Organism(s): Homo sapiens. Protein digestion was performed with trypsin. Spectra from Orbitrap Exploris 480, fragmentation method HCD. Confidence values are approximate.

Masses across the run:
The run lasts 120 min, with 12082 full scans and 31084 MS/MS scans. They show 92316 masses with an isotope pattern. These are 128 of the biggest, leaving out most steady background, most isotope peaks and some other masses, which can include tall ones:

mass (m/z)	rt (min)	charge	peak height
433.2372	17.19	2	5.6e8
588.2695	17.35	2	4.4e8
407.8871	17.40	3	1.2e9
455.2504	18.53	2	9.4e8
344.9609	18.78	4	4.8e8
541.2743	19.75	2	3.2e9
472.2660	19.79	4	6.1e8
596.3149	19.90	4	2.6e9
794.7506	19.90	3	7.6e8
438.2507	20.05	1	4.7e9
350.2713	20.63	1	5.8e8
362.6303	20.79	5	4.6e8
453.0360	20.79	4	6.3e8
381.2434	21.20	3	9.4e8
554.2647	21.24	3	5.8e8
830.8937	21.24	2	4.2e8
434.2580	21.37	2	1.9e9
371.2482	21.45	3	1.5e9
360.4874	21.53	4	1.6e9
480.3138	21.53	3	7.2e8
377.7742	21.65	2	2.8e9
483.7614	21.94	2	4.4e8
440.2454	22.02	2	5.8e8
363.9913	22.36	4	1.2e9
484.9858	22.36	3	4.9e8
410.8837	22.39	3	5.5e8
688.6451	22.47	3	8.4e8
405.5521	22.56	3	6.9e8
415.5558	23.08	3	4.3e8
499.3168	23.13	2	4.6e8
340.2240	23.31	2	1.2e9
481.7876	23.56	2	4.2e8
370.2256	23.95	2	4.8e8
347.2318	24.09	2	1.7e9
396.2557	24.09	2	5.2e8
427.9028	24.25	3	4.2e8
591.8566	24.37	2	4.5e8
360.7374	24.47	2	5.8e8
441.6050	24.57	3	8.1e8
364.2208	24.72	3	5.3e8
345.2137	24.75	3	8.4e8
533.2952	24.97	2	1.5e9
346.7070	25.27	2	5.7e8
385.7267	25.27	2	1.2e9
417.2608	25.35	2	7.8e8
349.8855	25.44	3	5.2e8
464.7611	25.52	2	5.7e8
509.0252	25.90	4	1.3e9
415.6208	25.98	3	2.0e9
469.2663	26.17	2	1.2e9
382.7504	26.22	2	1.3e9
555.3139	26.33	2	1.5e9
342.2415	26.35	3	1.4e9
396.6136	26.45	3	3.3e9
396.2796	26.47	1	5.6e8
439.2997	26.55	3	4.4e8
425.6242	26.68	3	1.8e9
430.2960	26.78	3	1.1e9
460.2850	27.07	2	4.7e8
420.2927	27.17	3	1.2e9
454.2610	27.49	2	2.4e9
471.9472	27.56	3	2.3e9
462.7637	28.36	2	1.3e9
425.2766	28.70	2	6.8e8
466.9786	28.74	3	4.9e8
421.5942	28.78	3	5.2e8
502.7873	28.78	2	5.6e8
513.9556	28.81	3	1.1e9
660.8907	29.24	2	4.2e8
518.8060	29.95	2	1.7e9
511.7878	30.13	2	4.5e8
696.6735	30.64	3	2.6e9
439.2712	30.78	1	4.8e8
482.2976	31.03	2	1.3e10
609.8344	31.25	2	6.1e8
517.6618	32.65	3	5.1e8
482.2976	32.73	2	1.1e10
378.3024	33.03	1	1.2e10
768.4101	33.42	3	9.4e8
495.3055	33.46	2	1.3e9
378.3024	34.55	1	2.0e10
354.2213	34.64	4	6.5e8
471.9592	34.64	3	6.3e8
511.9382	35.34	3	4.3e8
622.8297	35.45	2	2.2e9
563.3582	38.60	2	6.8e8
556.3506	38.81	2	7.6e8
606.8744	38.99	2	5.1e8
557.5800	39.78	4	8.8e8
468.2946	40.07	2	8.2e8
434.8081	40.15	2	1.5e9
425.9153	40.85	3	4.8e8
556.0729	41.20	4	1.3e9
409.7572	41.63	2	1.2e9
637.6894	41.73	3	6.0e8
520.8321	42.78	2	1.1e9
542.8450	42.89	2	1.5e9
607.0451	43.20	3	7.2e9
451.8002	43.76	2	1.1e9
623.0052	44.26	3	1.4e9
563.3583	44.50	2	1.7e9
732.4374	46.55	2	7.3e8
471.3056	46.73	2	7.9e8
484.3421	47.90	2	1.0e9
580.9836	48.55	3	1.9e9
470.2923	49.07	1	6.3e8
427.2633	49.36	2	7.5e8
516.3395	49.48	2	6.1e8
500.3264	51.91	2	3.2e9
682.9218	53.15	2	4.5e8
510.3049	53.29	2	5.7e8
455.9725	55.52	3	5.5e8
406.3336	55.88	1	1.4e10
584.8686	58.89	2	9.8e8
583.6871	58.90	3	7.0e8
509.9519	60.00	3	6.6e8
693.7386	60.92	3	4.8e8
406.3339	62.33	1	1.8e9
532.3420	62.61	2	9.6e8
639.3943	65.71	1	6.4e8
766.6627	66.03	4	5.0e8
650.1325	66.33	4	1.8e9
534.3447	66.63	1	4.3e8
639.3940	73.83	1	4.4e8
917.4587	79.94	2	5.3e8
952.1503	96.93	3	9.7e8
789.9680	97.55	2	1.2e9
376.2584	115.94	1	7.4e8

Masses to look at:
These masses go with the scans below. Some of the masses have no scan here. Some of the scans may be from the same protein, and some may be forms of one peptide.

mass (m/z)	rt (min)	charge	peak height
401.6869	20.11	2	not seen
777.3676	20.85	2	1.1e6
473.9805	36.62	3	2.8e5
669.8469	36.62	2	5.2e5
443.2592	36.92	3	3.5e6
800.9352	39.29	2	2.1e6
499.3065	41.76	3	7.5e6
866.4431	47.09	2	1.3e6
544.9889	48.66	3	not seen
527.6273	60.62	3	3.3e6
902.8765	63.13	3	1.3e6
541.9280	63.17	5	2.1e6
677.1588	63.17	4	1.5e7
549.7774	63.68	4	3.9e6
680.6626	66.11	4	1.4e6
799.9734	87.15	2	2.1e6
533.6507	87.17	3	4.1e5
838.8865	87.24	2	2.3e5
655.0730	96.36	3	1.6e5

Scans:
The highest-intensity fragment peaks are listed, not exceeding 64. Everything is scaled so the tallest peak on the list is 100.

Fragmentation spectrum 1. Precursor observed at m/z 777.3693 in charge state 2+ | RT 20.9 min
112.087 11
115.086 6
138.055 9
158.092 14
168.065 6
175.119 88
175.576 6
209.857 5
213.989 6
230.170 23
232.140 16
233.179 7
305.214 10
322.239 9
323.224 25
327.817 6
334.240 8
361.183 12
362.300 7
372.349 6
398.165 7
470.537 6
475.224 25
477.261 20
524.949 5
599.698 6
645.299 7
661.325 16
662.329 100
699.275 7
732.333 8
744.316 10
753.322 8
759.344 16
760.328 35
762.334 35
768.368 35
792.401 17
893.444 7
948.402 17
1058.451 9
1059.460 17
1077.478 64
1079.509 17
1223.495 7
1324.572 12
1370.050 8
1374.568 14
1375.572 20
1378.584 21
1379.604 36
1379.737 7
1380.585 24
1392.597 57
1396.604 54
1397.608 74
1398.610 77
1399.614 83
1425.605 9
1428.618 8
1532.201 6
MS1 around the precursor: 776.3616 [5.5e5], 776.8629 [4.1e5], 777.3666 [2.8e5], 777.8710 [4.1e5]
Peak assignments: nothing assigned
Best match: none found

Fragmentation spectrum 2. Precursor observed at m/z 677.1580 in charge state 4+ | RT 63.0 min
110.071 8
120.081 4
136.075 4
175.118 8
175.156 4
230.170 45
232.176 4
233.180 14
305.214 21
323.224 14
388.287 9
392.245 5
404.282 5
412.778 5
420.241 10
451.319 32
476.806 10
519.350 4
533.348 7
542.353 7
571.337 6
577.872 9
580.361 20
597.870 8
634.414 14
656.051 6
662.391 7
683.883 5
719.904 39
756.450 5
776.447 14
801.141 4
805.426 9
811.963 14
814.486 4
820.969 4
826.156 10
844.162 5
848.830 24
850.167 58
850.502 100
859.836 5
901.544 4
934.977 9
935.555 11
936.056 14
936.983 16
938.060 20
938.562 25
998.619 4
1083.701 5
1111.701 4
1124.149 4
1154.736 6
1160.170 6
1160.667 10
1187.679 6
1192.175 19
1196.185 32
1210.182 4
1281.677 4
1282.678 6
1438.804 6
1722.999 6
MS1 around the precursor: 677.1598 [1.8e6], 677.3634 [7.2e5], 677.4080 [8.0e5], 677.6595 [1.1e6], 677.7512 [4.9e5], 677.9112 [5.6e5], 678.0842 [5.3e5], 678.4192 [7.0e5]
Peak assignments: 451.319 -> y1; 580.361 -> y2; 1083.701 -> y4; 542.353 -> y4^2; 1154.736 -> y5; 577.872 -> y5^2; 634.414 -> y6^2; 756.450 -> y8^2; 820.969 -> y9^2; 392.245 -> b1; 412.778 -> b2^2; 476.806 -> b3^2; 533.348 -> b4^2; 597.870 -> b5^2; 662.391 -> b6^2; 1438.804 -> b7; 719.904 -> b7^2; 776.447 -> b8^2; 811.963 -> b9^2; 305.214 -> cleaved tag
Best match: (+304.21)-SK(+304.21)QLEEDIAAK(+304.21)EK(+304.21) (0.99)
Protein: Isoform 6 of Tropomyosin alpha-1 chain (TPM1, P09493-6)

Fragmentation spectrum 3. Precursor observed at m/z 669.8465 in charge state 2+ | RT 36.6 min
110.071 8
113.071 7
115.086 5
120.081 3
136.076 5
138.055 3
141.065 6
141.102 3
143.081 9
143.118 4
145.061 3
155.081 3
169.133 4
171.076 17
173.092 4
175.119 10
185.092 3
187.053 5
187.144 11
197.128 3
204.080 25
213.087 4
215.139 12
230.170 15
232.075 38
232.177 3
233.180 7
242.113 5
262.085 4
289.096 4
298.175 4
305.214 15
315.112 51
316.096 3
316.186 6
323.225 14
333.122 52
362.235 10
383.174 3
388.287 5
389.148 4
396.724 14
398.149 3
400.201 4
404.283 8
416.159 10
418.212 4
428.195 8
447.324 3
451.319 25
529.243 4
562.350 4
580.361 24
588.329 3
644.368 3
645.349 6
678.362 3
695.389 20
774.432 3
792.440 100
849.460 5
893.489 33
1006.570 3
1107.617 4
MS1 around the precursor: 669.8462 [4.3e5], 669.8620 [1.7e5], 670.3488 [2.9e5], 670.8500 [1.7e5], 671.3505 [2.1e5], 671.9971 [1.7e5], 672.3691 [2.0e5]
Peak assignments: 451.319 -> y1; 580.361 -> y2; 695.389 -> y3; 792.440 -> y4; 396.724 -> y4^2; 893.489 -> y5; 1006.570 -> y6; 1107.617 -> y7; 232.075 -> b2; 333.122 -> b3; 562.350 -> y2-H2O; 678.362 -> y3-NH3; 774.432 -> y4-H2O; 315.112 -> b3-H2O; 428.195 -> b4-H2O; 529.243 -> b5-H2O; 204.080 -> a2; 155.081 -> internal AT-H2O; 173.092 -> internal AT; 185.092 -> internal PD-CO; 187.144 -> internal TI-CO; 197.128 -> internal TI-H2O; 213.087 -> internal PD; 215.139 -> internal TI; 298.175 -> internal TIT-H2O; 316.186 -> internal TIT; 305.214 -> cleaved tag
Best match: C(+57.02)ATITPDEK(+304.21) (0.99)
Protein: Isocitrate dehydrogenase [NADP] cytoplasmic (IDH1, O75874)

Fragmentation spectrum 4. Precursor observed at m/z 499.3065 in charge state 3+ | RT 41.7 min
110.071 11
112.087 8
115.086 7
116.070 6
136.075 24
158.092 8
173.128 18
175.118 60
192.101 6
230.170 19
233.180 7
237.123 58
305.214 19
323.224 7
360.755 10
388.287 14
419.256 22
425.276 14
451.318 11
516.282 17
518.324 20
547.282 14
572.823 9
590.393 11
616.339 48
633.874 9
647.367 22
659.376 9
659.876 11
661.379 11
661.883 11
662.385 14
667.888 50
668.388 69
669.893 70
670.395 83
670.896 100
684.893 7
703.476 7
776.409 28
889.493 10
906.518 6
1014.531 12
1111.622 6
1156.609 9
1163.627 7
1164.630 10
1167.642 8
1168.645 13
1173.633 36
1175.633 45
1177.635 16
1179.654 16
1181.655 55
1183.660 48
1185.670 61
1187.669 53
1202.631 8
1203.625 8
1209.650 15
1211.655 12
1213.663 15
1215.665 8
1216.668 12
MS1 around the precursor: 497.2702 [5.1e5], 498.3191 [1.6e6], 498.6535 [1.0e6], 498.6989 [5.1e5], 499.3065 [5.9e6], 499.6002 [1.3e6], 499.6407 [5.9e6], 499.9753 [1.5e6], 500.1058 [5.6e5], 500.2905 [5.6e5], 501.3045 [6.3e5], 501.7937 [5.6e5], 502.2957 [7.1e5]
Peak assignments: 175.118 -> y1; 360.755 -> y3^2; 425.276 -> y4^2; 419.256 -> b1; 518.324 -> b2; 647.367 -> b3; 776.409 -> b4; 889.493 -> b5; 158.092 -> y1-NH3; 590.393 -> y2-NH3; 703.476 -> y3-NH3; 112.087 -> imm R-NH3; 305.214 -> cleaved tag
Best match: (+304.21)-NVEELK(+304.21)R (0.90)
Protein: Laminin subunit beta-1 (LAMB1, P07942)

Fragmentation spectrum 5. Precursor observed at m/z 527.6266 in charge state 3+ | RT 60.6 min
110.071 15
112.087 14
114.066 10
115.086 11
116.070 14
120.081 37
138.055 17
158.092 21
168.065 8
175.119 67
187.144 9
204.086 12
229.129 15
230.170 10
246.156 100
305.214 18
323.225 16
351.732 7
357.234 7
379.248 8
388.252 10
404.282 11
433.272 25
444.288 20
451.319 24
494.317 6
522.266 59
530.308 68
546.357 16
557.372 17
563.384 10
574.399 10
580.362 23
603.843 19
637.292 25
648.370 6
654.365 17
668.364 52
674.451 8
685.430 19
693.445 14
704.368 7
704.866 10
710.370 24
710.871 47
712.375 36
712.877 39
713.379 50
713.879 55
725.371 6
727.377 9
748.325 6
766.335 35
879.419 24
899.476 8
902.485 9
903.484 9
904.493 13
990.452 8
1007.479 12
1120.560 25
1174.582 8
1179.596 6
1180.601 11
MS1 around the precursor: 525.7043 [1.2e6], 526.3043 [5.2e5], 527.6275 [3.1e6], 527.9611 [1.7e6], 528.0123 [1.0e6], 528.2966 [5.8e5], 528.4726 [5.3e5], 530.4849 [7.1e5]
Peak assignments: 175.119 -> y1; 246.156 -> y2; 522.266 -> y4; 637.292 -> y5; 766.335 -> y6; 879.419 -> y7; 1007.479 -> y8; 1120.560 -> y9; 574.399 -> b2; 351.732 -> b3^2; 530.308 -> b6^2; 603.843 -> b7^2; 668.364 -> b8^2; 158.092 -> y1-NH3; 229.129 -> y2-NH3; 748.325 -> y6-H2O; 990.452 -> y8-NH3; 557.372 -> b2-NH3; 685.430 -> b3-NH3; 112.087 -> imm R-NH3; 120.081 -> imm F; 305.214 -> cleaved tag
Best match: (+304.21)-RLQIEDFEAR (0.99)
Protein: NADH dehydrogenase [ubiquinone] 1 alpha subcomplex subunit 13 (NDUFA13, Q9P0J0)

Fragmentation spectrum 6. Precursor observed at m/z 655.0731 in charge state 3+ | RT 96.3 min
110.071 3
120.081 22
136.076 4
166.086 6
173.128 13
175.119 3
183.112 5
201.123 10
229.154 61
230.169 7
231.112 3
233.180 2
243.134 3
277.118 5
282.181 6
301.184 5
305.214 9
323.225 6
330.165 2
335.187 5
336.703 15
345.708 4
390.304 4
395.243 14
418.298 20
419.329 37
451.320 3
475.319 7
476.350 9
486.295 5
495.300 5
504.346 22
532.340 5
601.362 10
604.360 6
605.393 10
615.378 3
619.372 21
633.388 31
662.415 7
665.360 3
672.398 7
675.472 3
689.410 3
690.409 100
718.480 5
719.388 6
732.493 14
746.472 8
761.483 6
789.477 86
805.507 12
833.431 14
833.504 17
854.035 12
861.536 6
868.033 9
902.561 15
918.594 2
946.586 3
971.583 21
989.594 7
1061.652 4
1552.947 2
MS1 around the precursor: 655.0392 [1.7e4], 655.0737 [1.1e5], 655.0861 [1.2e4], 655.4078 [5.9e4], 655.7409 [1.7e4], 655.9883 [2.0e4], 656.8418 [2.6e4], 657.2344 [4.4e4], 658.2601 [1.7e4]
Peak assignments: 229.154 -> y2; 718.480 -> y4; 861.536 -> y5; 1061.652 -> y7; 418.298 -> b1; 475.319 -> b2; 532.340 -> b3; 619.372 -> b4; 690.409 -> b5; 789.477 -> b6; 902.561 -> b7; 989.594 -> b8; 868.033 -> b12^2; 601.362 -> b4-H2O; 672.398 -> b5-H2O; 971.583 -> b8-H2O; 390.304 -> a1; 504.346 -> a3; 662.415 -> a5; 761.483 -> a6; 173.128 -> internal IS-CO; 183.112 -> internal IS-H2O; 201.123 -> internal IS; 615.378 -> internal E(+14.02)GK(+304.21)-H2O; 633.388 -> internal E(+14.02)GK(+304.21); 746.472 -> internal LE(+14.02)GK(+304.21); 305.214 -> cleaved tag
Best match: (+304.21)-LGGSAVISLE(+14.02)GK(+304.21)PL (0.85)
Protein: Cofilin-1 (CFL1, P23528)

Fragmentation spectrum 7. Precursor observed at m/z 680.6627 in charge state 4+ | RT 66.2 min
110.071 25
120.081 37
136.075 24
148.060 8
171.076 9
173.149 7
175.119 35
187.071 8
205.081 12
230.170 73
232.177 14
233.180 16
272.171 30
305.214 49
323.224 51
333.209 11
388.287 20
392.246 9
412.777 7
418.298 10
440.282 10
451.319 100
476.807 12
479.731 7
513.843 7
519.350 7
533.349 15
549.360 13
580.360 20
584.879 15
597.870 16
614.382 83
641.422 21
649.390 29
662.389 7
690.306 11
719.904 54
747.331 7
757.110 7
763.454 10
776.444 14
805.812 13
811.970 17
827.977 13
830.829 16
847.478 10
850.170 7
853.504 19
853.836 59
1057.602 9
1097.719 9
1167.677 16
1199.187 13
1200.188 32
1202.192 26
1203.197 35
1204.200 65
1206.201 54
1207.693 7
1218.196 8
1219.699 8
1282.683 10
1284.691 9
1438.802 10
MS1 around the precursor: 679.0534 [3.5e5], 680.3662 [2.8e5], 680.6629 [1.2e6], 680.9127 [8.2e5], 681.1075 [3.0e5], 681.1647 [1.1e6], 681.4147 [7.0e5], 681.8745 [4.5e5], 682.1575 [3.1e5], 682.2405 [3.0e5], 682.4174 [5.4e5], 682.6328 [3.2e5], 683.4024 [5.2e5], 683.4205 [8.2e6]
Compared with scan 2, this peptide measures about 14.02 Da heavier. Shared peaks include scan 2's b4^2, b5^2, b6^2, b7, b7^2, b8^2, b9^2 and y1. Shifted by that mass, divided by the ion's charge: that scan's y4 to 1097.719, y4^2 to 549.360, y5^2 to 584.879, y6^2 to 641.422, y8^2 to 763.454.
Peak assignments: 451.319 -> y1; 513.843 -> y3^2; 1097.719 -> y4; 549.360 -> y4^2; 584.879 -> y5^2; 641.422 -> y6^2; 763.454 -> y8^2; 827.977 -> y9^2; 392.246 -> b1; 412.777 -> b2^2; 476.807 -> b3^2; 533.349 -> b4^2; 597.870 -> b5^2; 662.389 -> b6^2; 1438.802 -> b7; 719.904 -> b7^2; 776.444 -> b8^2; 811.970 -> b9^2; 847.478 -> b10^2; 757.110 -> b12^3; 305.214 -> cleaved tag
Best match: (+304.21)-SK(+304.21)QLEEDIAAK(+304.21)E(+14.02)K(+304.21) (0.85)
Protein: Isoform 6 of Tropomyosin alpha-1 chain (TPM1, P09493-6)

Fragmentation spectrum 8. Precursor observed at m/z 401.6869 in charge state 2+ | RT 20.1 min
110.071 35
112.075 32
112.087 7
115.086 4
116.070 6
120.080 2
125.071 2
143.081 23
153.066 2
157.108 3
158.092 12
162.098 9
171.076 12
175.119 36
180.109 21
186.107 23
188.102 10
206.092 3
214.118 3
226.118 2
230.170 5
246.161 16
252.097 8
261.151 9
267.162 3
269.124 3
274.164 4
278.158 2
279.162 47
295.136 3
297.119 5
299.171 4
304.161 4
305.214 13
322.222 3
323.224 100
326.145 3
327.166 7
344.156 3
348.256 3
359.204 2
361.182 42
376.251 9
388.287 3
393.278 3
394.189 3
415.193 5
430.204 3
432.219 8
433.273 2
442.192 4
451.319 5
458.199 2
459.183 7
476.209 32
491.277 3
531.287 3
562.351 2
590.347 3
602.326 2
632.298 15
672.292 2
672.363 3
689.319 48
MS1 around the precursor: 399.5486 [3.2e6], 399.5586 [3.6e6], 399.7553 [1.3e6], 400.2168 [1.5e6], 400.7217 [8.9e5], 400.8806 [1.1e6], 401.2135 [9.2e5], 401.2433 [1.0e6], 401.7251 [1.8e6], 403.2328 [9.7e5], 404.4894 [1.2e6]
Peak assignments: 175.119 -> y1; 361.182 -> y3; 632.298 -> y6; 689.319 -> y7; 171.076 -> b2; 442.192 -> b5; 157.108 -> y1-H2O; 158.092 -> y1-NH3; 344.156 -> y3-NH3; 672.292 -> y7-NH3; 153.066 -> b2-H2O; 295.136 -> b4-H2O; 143.081 -> a2; 214.118 -> a3; 112.087 -> imm R-NH3
Best match: (+42.01)-AGAAEDAR (0.30)
Protein: Pre-rRNA-processing protein TSR2 homolog (TSR2, Q969E8), if the peptide is right

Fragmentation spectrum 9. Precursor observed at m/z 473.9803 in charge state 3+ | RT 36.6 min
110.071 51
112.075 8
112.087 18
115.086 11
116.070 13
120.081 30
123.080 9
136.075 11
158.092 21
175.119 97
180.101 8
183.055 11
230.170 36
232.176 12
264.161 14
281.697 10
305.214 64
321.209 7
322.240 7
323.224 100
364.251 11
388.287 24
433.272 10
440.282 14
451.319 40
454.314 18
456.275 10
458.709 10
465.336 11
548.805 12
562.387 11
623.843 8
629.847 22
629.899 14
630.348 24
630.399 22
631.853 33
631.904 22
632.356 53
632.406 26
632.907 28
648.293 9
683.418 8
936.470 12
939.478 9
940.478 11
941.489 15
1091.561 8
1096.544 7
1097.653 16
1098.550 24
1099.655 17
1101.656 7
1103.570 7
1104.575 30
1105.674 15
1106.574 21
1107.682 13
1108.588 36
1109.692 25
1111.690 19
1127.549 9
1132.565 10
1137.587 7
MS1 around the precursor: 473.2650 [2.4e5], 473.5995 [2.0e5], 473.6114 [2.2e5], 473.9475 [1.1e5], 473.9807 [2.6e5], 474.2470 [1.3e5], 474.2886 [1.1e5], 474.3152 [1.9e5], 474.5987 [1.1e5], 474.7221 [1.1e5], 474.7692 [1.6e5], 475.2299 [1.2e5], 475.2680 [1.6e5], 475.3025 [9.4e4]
Peak assignments: 175.119 -> y1; 683.418 -> y6; 454.314 -> b3^2; 158.092 -> y1-NH3; 112.087 -> imm R-NH3; 305.214 -> cleaved tag
Best match: (+304.21)-K(+304.21)VAPIQR (0.90)
Protein: Transcription initiation factor IIE subunit beta (GTF2E2, P29084)

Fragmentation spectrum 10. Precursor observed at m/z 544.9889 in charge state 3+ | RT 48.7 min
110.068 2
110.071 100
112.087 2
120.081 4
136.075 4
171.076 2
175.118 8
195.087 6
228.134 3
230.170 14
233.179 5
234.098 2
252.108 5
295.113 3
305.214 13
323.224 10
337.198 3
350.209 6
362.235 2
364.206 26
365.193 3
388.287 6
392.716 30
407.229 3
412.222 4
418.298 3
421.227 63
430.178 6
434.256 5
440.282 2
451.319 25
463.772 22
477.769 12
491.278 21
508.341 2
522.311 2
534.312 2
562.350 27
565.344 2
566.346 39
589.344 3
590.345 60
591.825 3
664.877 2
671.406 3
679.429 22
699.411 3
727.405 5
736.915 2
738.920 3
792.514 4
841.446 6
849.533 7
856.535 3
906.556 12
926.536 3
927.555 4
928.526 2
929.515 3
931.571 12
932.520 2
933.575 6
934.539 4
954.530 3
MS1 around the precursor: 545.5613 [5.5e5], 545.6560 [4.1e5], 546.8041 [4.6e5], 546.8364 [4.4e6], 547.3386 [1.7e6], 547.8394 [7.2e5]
Peak assignments: 451.319 -> y1; 566.346 -> y2; 679.429 -> y3; 792.514 -> y4; 849.533 -> y5; 906.556 -> y6; 522.311 -> y7^2; 434.256 -> b1; 491.278 -> b2; 590.345 -> b3; 727.405 -> b4; 364.206 -> b4^2; 392.716 -> b5^2; 841.446 -> b6; 421.227 -> b6^2; 954.530 -> b7; 477.769 -> b7^2; 534.312 -> b8^2; 591.825 -> b9^2; 412.222 -> b6-H2O^2; 562.350 -> a3; 699.411 -> a4; 926.536 -> a7; 195.087 -> internal HG; 228.134 -> internal GGL; 252.108 -> internal HGG; 365.193 -> internal HGGL; 110.071 -> imm H; 305.214 -> cleaved tag
Best match: (+304.21)-EGVHGGLIN(+0.98)K(+304.21) (0.99)
Protein: Profilin-1 (PFN1, P07737)

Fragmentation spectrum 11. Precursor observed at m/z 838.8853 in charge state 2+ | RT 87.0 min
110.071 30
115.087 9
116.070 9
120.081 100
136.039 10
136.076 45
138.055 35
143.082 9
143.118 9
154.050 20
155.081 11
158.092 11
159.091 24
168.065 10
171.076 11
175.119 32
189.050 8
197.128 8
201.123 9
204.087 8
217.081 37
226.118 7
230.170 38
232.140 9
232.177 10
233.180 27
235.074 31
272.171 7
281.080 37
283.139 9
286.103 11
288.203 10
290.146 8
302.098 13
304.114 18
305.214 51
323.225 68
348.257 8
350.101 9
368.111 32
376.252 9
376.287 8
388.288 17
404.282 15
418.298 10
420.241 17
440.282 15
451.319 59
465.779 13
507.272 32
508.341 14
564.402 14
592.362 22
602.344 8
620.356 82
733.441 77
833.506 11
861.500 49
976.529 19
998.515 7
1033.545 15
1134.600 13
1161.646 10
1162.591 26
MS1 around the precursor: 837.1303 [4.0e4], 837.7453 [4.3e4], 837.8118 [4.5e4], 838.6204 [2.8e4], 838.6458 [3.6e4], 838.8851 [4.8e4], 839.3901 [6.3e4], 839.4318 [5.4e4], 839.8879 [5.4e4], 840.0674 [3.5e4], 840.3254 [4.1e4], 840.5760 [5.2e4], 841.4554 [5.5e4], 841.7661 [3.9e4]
Peak assignments: 281.080 -> y2; 368.111 -> y3; 420.241 -> b1; 507.272 -> b2; 620.356 -> b3; 733.441 -> b4; 861.500 -> b5; 976.529 -> b6; 1033.545 -> b7; 1162.591 -> b8; 217.081 -> y2-CH4SO; 304.114 -> y3-CH4SO; 350.101 -> y3-H2O; 602.344 -> b3-H2O; 592.362 -> a3; 833.506 -> a5; 1134.600 -> a8; 302.098 -> internal DGE; 120.081 -> imm F; 305.214 -> cleaved tag
Best match: (+304.21)-DSLLQDGEFSM(+15.99)D (0.99)
Protein: Profilin-1 (PFN1, P07737)

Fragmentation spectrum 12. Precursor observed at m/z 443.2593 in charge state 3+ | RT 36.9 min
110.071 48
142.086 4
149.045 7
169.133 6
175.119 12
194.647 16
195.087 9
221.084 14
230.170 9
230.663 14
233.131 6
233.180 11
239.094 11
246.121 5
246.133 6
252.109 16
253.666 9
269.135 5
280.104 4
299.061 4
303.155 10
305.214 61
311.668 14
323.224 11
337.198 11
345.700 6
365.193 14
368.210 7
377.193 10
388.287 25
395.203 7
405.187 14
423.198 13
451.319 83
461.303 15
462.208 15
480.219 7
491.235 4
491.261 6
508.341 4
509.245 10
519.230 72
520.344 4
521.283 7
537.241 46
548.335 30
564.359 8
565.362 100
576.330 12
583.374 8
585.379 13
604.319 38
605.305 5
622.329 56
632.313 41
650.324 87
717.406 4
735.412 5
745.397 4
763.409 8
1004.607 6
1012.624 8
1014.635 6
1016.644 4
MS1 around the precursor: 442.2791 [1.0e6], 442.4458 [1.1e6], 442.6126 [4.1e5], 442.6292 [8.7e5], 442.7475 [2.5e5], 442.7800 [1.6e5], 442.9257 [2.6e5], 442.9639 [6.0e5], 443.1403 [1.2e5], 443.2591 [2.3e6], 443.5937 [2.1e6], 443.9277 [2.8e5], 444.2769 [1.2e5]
Peak assignments: 451.319 -> y1; 565.362 -> y2; 423.198 -> b4; 480.219 -> b5; 537.241 -> b6; 650.324 -> b7; 763.409 -> b8; 548.335 -> y2-NH3; 405.187 -> b4-H2O; 462.208 -> b5-H2O; 519.230 -> b6-H2O; 632.313 -> b7-H2O; 745.397 -> b8-H2O; 395.203 -> a4; 509.245 -> a6; 622.329 -> a7; 735.412 -> a8; 195.087 -> internal HG; 252.109 -> internal HGG; 365.193 -> internal HGGL; 110.071 -> imm H; 305.214 -> cleaved tag
Best match: EGVHGGLINK(+304.21) (0.99)
Protein: Profilin-1 (PFN1, P07737)

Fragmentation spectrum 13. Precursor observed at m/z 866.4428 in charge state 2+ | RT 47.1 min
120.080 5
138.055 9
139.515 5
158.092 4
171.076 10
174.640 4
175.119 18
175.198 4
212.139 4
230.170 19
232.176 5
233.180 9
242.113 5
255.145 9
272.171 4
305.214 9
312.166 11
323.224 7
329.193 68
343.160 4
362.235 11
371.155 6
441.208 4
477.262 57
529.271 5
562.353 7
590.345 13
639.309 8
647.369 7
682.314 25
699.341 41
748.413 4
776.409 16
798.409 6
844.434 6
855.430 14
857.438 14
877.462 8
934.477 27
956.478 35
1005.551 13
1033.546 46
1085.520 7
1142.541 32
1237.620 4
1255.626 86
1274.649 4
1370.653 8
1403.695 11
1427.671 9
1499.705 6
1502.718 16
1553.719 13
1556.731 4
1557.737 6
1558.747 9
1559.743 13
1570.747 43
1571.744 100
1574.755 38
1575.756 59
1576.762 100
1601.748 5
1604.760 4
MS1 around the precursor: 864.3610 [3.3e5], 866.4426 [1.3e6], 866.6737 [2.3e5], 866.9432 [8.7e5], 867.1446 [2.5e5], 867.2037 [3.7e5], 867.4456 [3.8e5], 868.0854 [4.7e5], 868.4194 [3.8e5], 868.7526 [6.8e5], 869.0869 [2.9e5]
Peak assignments: 175.119 -> y1; 272.171 -> y2; 329.193 -> y3; 529.271 -> y5; 699.341 -> y7; 798.409 -> y8; 855.430 -> y9; 956.478 -> y10; 1085.520 -> y11; 1142.541 -> y12; 1255.626 -> y13; 1370.653 -> y14; 362.235 -> b1; 477.262 -> b2; 590.345 -> b3; 647.369 -> b4; 776.409 -> b5; 877.462 -> b6; 934.477 -> b7; 1033.546 -> b8; 1274.649 -> b11; 1403.695 -> b12; 158.092 -> y1-NH3; 255.145 -> y2-NH3; 312.166 -> y3-NH3; 441.208 -> y4-NH3; 682.314 -> y7-NH3; 1237.620 -> y13-H2O; 562.353 -> a3; 748.413 -> a5; 1005.551 -> a8; 857.438 -> prec-H2O^2; 171.076 -> internal P(+15.99)G; 242.113 -> internal P(+15.99)GA; 371.155 -> internal P(+15.99)GAE; 305.214 -> cleaved tag
Best match: (+304.21)-GDIGETGVP(+15.99)GAEGPR (0.75)
Protein: Adiponectin (ADIPOQ, Q15848), if the peptide is right

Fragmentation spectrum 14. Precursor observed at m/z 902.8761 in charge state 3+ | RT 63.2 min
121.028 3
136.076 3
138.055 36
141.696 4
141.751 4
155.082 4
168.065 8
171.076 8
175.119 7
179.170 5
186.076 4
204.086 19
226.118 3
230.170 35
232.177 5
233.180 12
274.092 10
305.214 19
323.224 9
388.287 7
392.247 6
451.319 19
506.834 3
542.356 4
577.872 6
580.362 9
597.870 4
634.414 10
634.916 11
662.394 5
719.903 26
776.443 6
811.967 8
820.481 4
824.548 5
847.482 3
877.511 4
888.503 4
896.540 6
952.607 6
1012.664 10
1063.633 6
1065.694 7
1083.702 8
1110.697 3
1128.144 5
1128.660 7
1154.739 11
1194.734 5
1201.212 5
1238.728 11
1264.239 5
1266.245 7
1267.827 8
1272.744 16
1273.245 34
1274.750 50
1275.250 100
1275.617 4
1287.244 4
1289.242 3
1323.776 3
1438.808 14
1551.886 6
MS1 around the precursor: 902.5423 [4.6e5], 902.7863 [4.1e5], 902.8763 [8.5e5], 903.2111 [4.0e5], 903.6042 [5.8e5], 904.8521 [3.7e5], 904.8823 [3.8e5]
Peak assignments: 451.319 -> y1; 580.362 -> y2; 1012.664 -> y3; 506.834 -> y3^2; 1083.702 -> y4; 542.356 -> y4^2; 1154.739 -> y5; 577.872 -> y5^2; 1267.827 -> y6; 634.414 -> y6^2; 877.511 -> y10^2; 392.247 -> b1; 824.548 -> b2; 952.607 -> b3; 1065.694 -> b4; 1194.734 -> b5; 597.870 -> b5^2; 1323.776 -> b6; 662.394 -> b6^2; 1438.808 -> b7; 719.903 -> b7^2; 1551.886 -> b8; 776.443 -> b8^2; 811.967 -> b9^2; 847.482 -> b10^2; 1063.633 -> b11^2; 896.540 -> prec-H2O^3; 305.214 -> cleaved tag; 634.916 -> y6^2 M+1
Best match: (+304.21)-SK(+304.21)QLEEDIAAK(+304.21)EK(+304.21) with an M+1 precursor (0.99)
Protein: Isoform 6 of Tropomyosin alpha-1 chain (TPM1, P09493-6)

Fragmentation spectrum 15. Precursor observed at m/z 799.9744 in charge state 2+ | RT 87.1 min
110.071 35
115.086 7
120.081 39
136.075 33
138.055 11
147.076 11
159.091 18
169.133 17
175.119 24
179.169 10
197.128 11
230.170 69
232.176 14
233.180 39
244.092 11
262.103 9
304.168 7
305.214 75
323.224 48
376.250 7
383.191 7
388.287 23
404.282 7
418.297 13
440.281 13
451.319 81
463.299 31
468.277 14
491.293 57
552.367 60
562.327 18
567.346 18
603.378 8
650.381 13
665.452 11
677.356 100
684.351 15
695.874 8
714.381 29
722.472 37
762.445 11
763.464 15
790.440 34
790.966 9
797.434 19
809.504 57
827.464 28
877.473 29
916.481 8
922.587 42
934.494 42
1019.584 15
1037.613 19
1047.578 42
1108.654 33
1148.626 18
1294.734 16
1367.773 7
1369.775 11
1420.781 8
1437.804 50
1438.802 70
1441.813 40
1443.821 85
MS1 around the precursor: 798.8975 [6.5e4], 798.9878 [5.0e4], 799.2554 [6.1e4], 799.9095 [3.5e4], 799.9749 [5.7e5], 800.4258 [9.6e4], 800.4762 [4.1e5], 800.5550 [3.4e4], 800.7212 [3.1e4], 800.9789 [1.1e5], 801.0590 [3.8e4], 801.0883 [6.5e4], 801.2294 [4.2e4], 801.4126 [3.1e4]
Peak assignments: 451.319 -> y1; 552.367 -> y2; 665.452 -> y3; 722.472 -> y4; 809.504 -> y5; 922.587 -> y6; 1037.613 -> y7; 1108.654 -> y8; 491.293 -> b1; 562.327 -> b2; 677.356 -> b3; 790.440 -> b4; 877.473 -> b5; 934.494 -> b6; 1047.578 -> b7; 1148.626 -> b8; 916.481 -> b6-H2O; 463.299 -> a1; 762.445 -> a4; 1019.584 -> a7; 790.966 -> prec-H2O^2; 159.091 -> imm W; 305.214 -> cleaved tag
Best match: (+304.21)-WADLSGITK(+304.21) (0.99)
Protein: Kallistatin (SERPINA4, P29622)

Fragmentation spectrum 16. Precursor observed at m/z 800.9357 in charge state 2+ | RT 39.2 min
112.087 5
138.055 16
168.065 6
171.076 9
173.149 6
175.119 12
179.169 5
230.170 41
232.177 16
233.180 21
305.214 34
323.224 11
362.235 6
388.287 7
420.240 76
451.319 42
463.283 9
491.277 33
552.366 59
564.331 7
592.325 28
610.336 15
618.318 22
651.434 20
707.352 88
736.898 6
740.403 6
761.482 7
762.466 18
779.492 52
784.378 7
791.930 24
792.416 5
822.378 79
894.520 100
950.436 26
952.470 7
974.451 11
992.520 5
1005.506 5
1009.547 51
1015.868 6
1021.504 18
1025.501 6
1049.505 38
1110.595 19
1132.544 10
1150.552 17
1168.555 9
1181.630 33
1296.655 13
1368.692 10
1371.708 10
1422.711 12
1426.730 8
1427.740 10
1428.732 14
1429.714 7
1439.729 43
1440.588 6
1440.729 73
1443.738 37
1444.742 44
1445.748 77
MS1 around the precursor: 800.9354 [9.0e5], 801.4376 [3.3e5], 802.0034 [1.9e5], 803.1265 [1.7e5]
Peak assignments: 451.319 -> y1; 552.366 -> y2; 651.434 -> y3; 779.492 -> y4; 894.520 -> y5; 1009.547 -> y6; 1110.595 -> y7; 1181.630 -> y8; 420.240 -> b1; 491.277 -> b2; 592.325 -> b3; 707.352 -> b4; 822.378 -> b5; 950.436 -> b6; 1049.505 -> b7; 1150.552 -> b8; 761.482 -> y4-H2O; 762.466 -> y4-NH3; 992.520 -> y6-NH3; 1132.544 -> b8-H2O; 463.283 -> a2; 564.331 -> a3; 1021.504 -> a7; 791.930 -> prec-H2O^2; 792.416 -> prec-NH3^2; 305.214 -> cleaved tag
Best match: (+304.21)-DATN(+0.98)DQVTK(+304.21) (0.99)
Protein: Isocitrate dehydrogenase [NADP] cytoplasmic (IDH1, O75874)

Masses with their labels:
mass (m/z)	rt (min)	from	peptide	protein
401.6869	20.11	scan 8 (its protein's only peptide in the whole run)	(+42.01)-AGAAEDAR (only a guess)	TSR2, if the peptide is right (rests on one peptide)
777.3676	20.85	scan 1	unlabelled	-
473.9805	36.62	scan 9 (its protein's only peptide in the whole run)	(+304.21)-K(+304.21)VAPIQR	GTF2E2 (rests on one peptide)
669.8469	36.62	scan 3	C(+57.02)ATITPDEK(+304.21)	IDH1
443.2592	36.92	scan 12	EGVHGGLINK(+304.21)	PFN1
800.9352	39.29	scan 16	(+304.21)-DATN(+0.98)DQVTK(+304.21)	IDH1
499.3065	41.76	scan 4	(+304.21)-NVEELK(+304.21)R	LAMB1
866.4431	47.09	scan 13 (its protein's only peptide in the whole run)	(+304.21)-GDIGETGVP(+15.99)GAEGPR (uncertain)	ADIPOQ, if the peptide is right (rests on one peptide)
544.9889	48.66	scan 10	(+304.21)-EGVHGGLIN(+0.98)K(+304.21)	PFN1
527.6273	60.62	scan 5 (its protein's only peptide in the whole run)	(+304.21)-RLQIEDFEAR	NDUFA13 (rests on one peptide)
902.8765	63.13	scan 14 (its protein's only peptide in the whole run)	(+304.21)-SK(+304.21)QLEEDIAAK(+304.21)EK(+304.21) with an M+1 precursor	TPM1 (rests on one peptide)
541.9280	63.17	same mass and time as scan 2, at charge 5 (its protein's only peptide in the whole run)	(+304.21)-SK(+304.21)QLEEDIAAK(+304.21)EK(+304.21)	TPM1 (rests on one peptide)
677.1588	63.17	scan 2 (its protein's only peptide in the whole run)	(+304.21)-SK(+304.21)QLEEDIAAK(+304.21)EK(+304.21)	TPM1 (rests on one peptide)
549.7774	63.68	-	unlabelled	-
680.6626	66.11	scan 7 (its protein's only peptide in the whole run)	(+304.21)-SK(+304.21)QLEEDIAAK(+304.21)E(+14.02)K(+304.21)	TPM1 (rests on one peptide)
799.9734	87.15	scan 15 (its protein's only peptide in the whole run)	(+304.21)-WADLSGITK(+304.21)	SERPINA4 (rests on one peptide)
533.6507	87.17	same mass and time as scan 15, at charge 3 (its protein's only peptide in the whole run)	(+304.21)-WADLSGITK(+304.21)	SERPINA4 (rests on one peptide)
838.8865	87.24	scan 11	(+304.21)-DSLLQDGEFSM(+15.99)D	PFN1
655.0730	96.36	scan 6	(+304.21)-LGGSAVISLE(+14.02)GK(+304.21)PL	CFL1

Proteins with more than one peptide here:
- Scans 3 and 16: 2 peptides of Isocitrate dehydrogenase [NADP] cytoplasmic (IDH1, O75874). These scans cover residues 50-58 and 73-81 of its 414 residues.
- Scans 10, 11 and 12: 2 peptides of Profilin-1 (PFN1, P07737). These scans cover residues 76-87 and 117-126 of its 140 residues.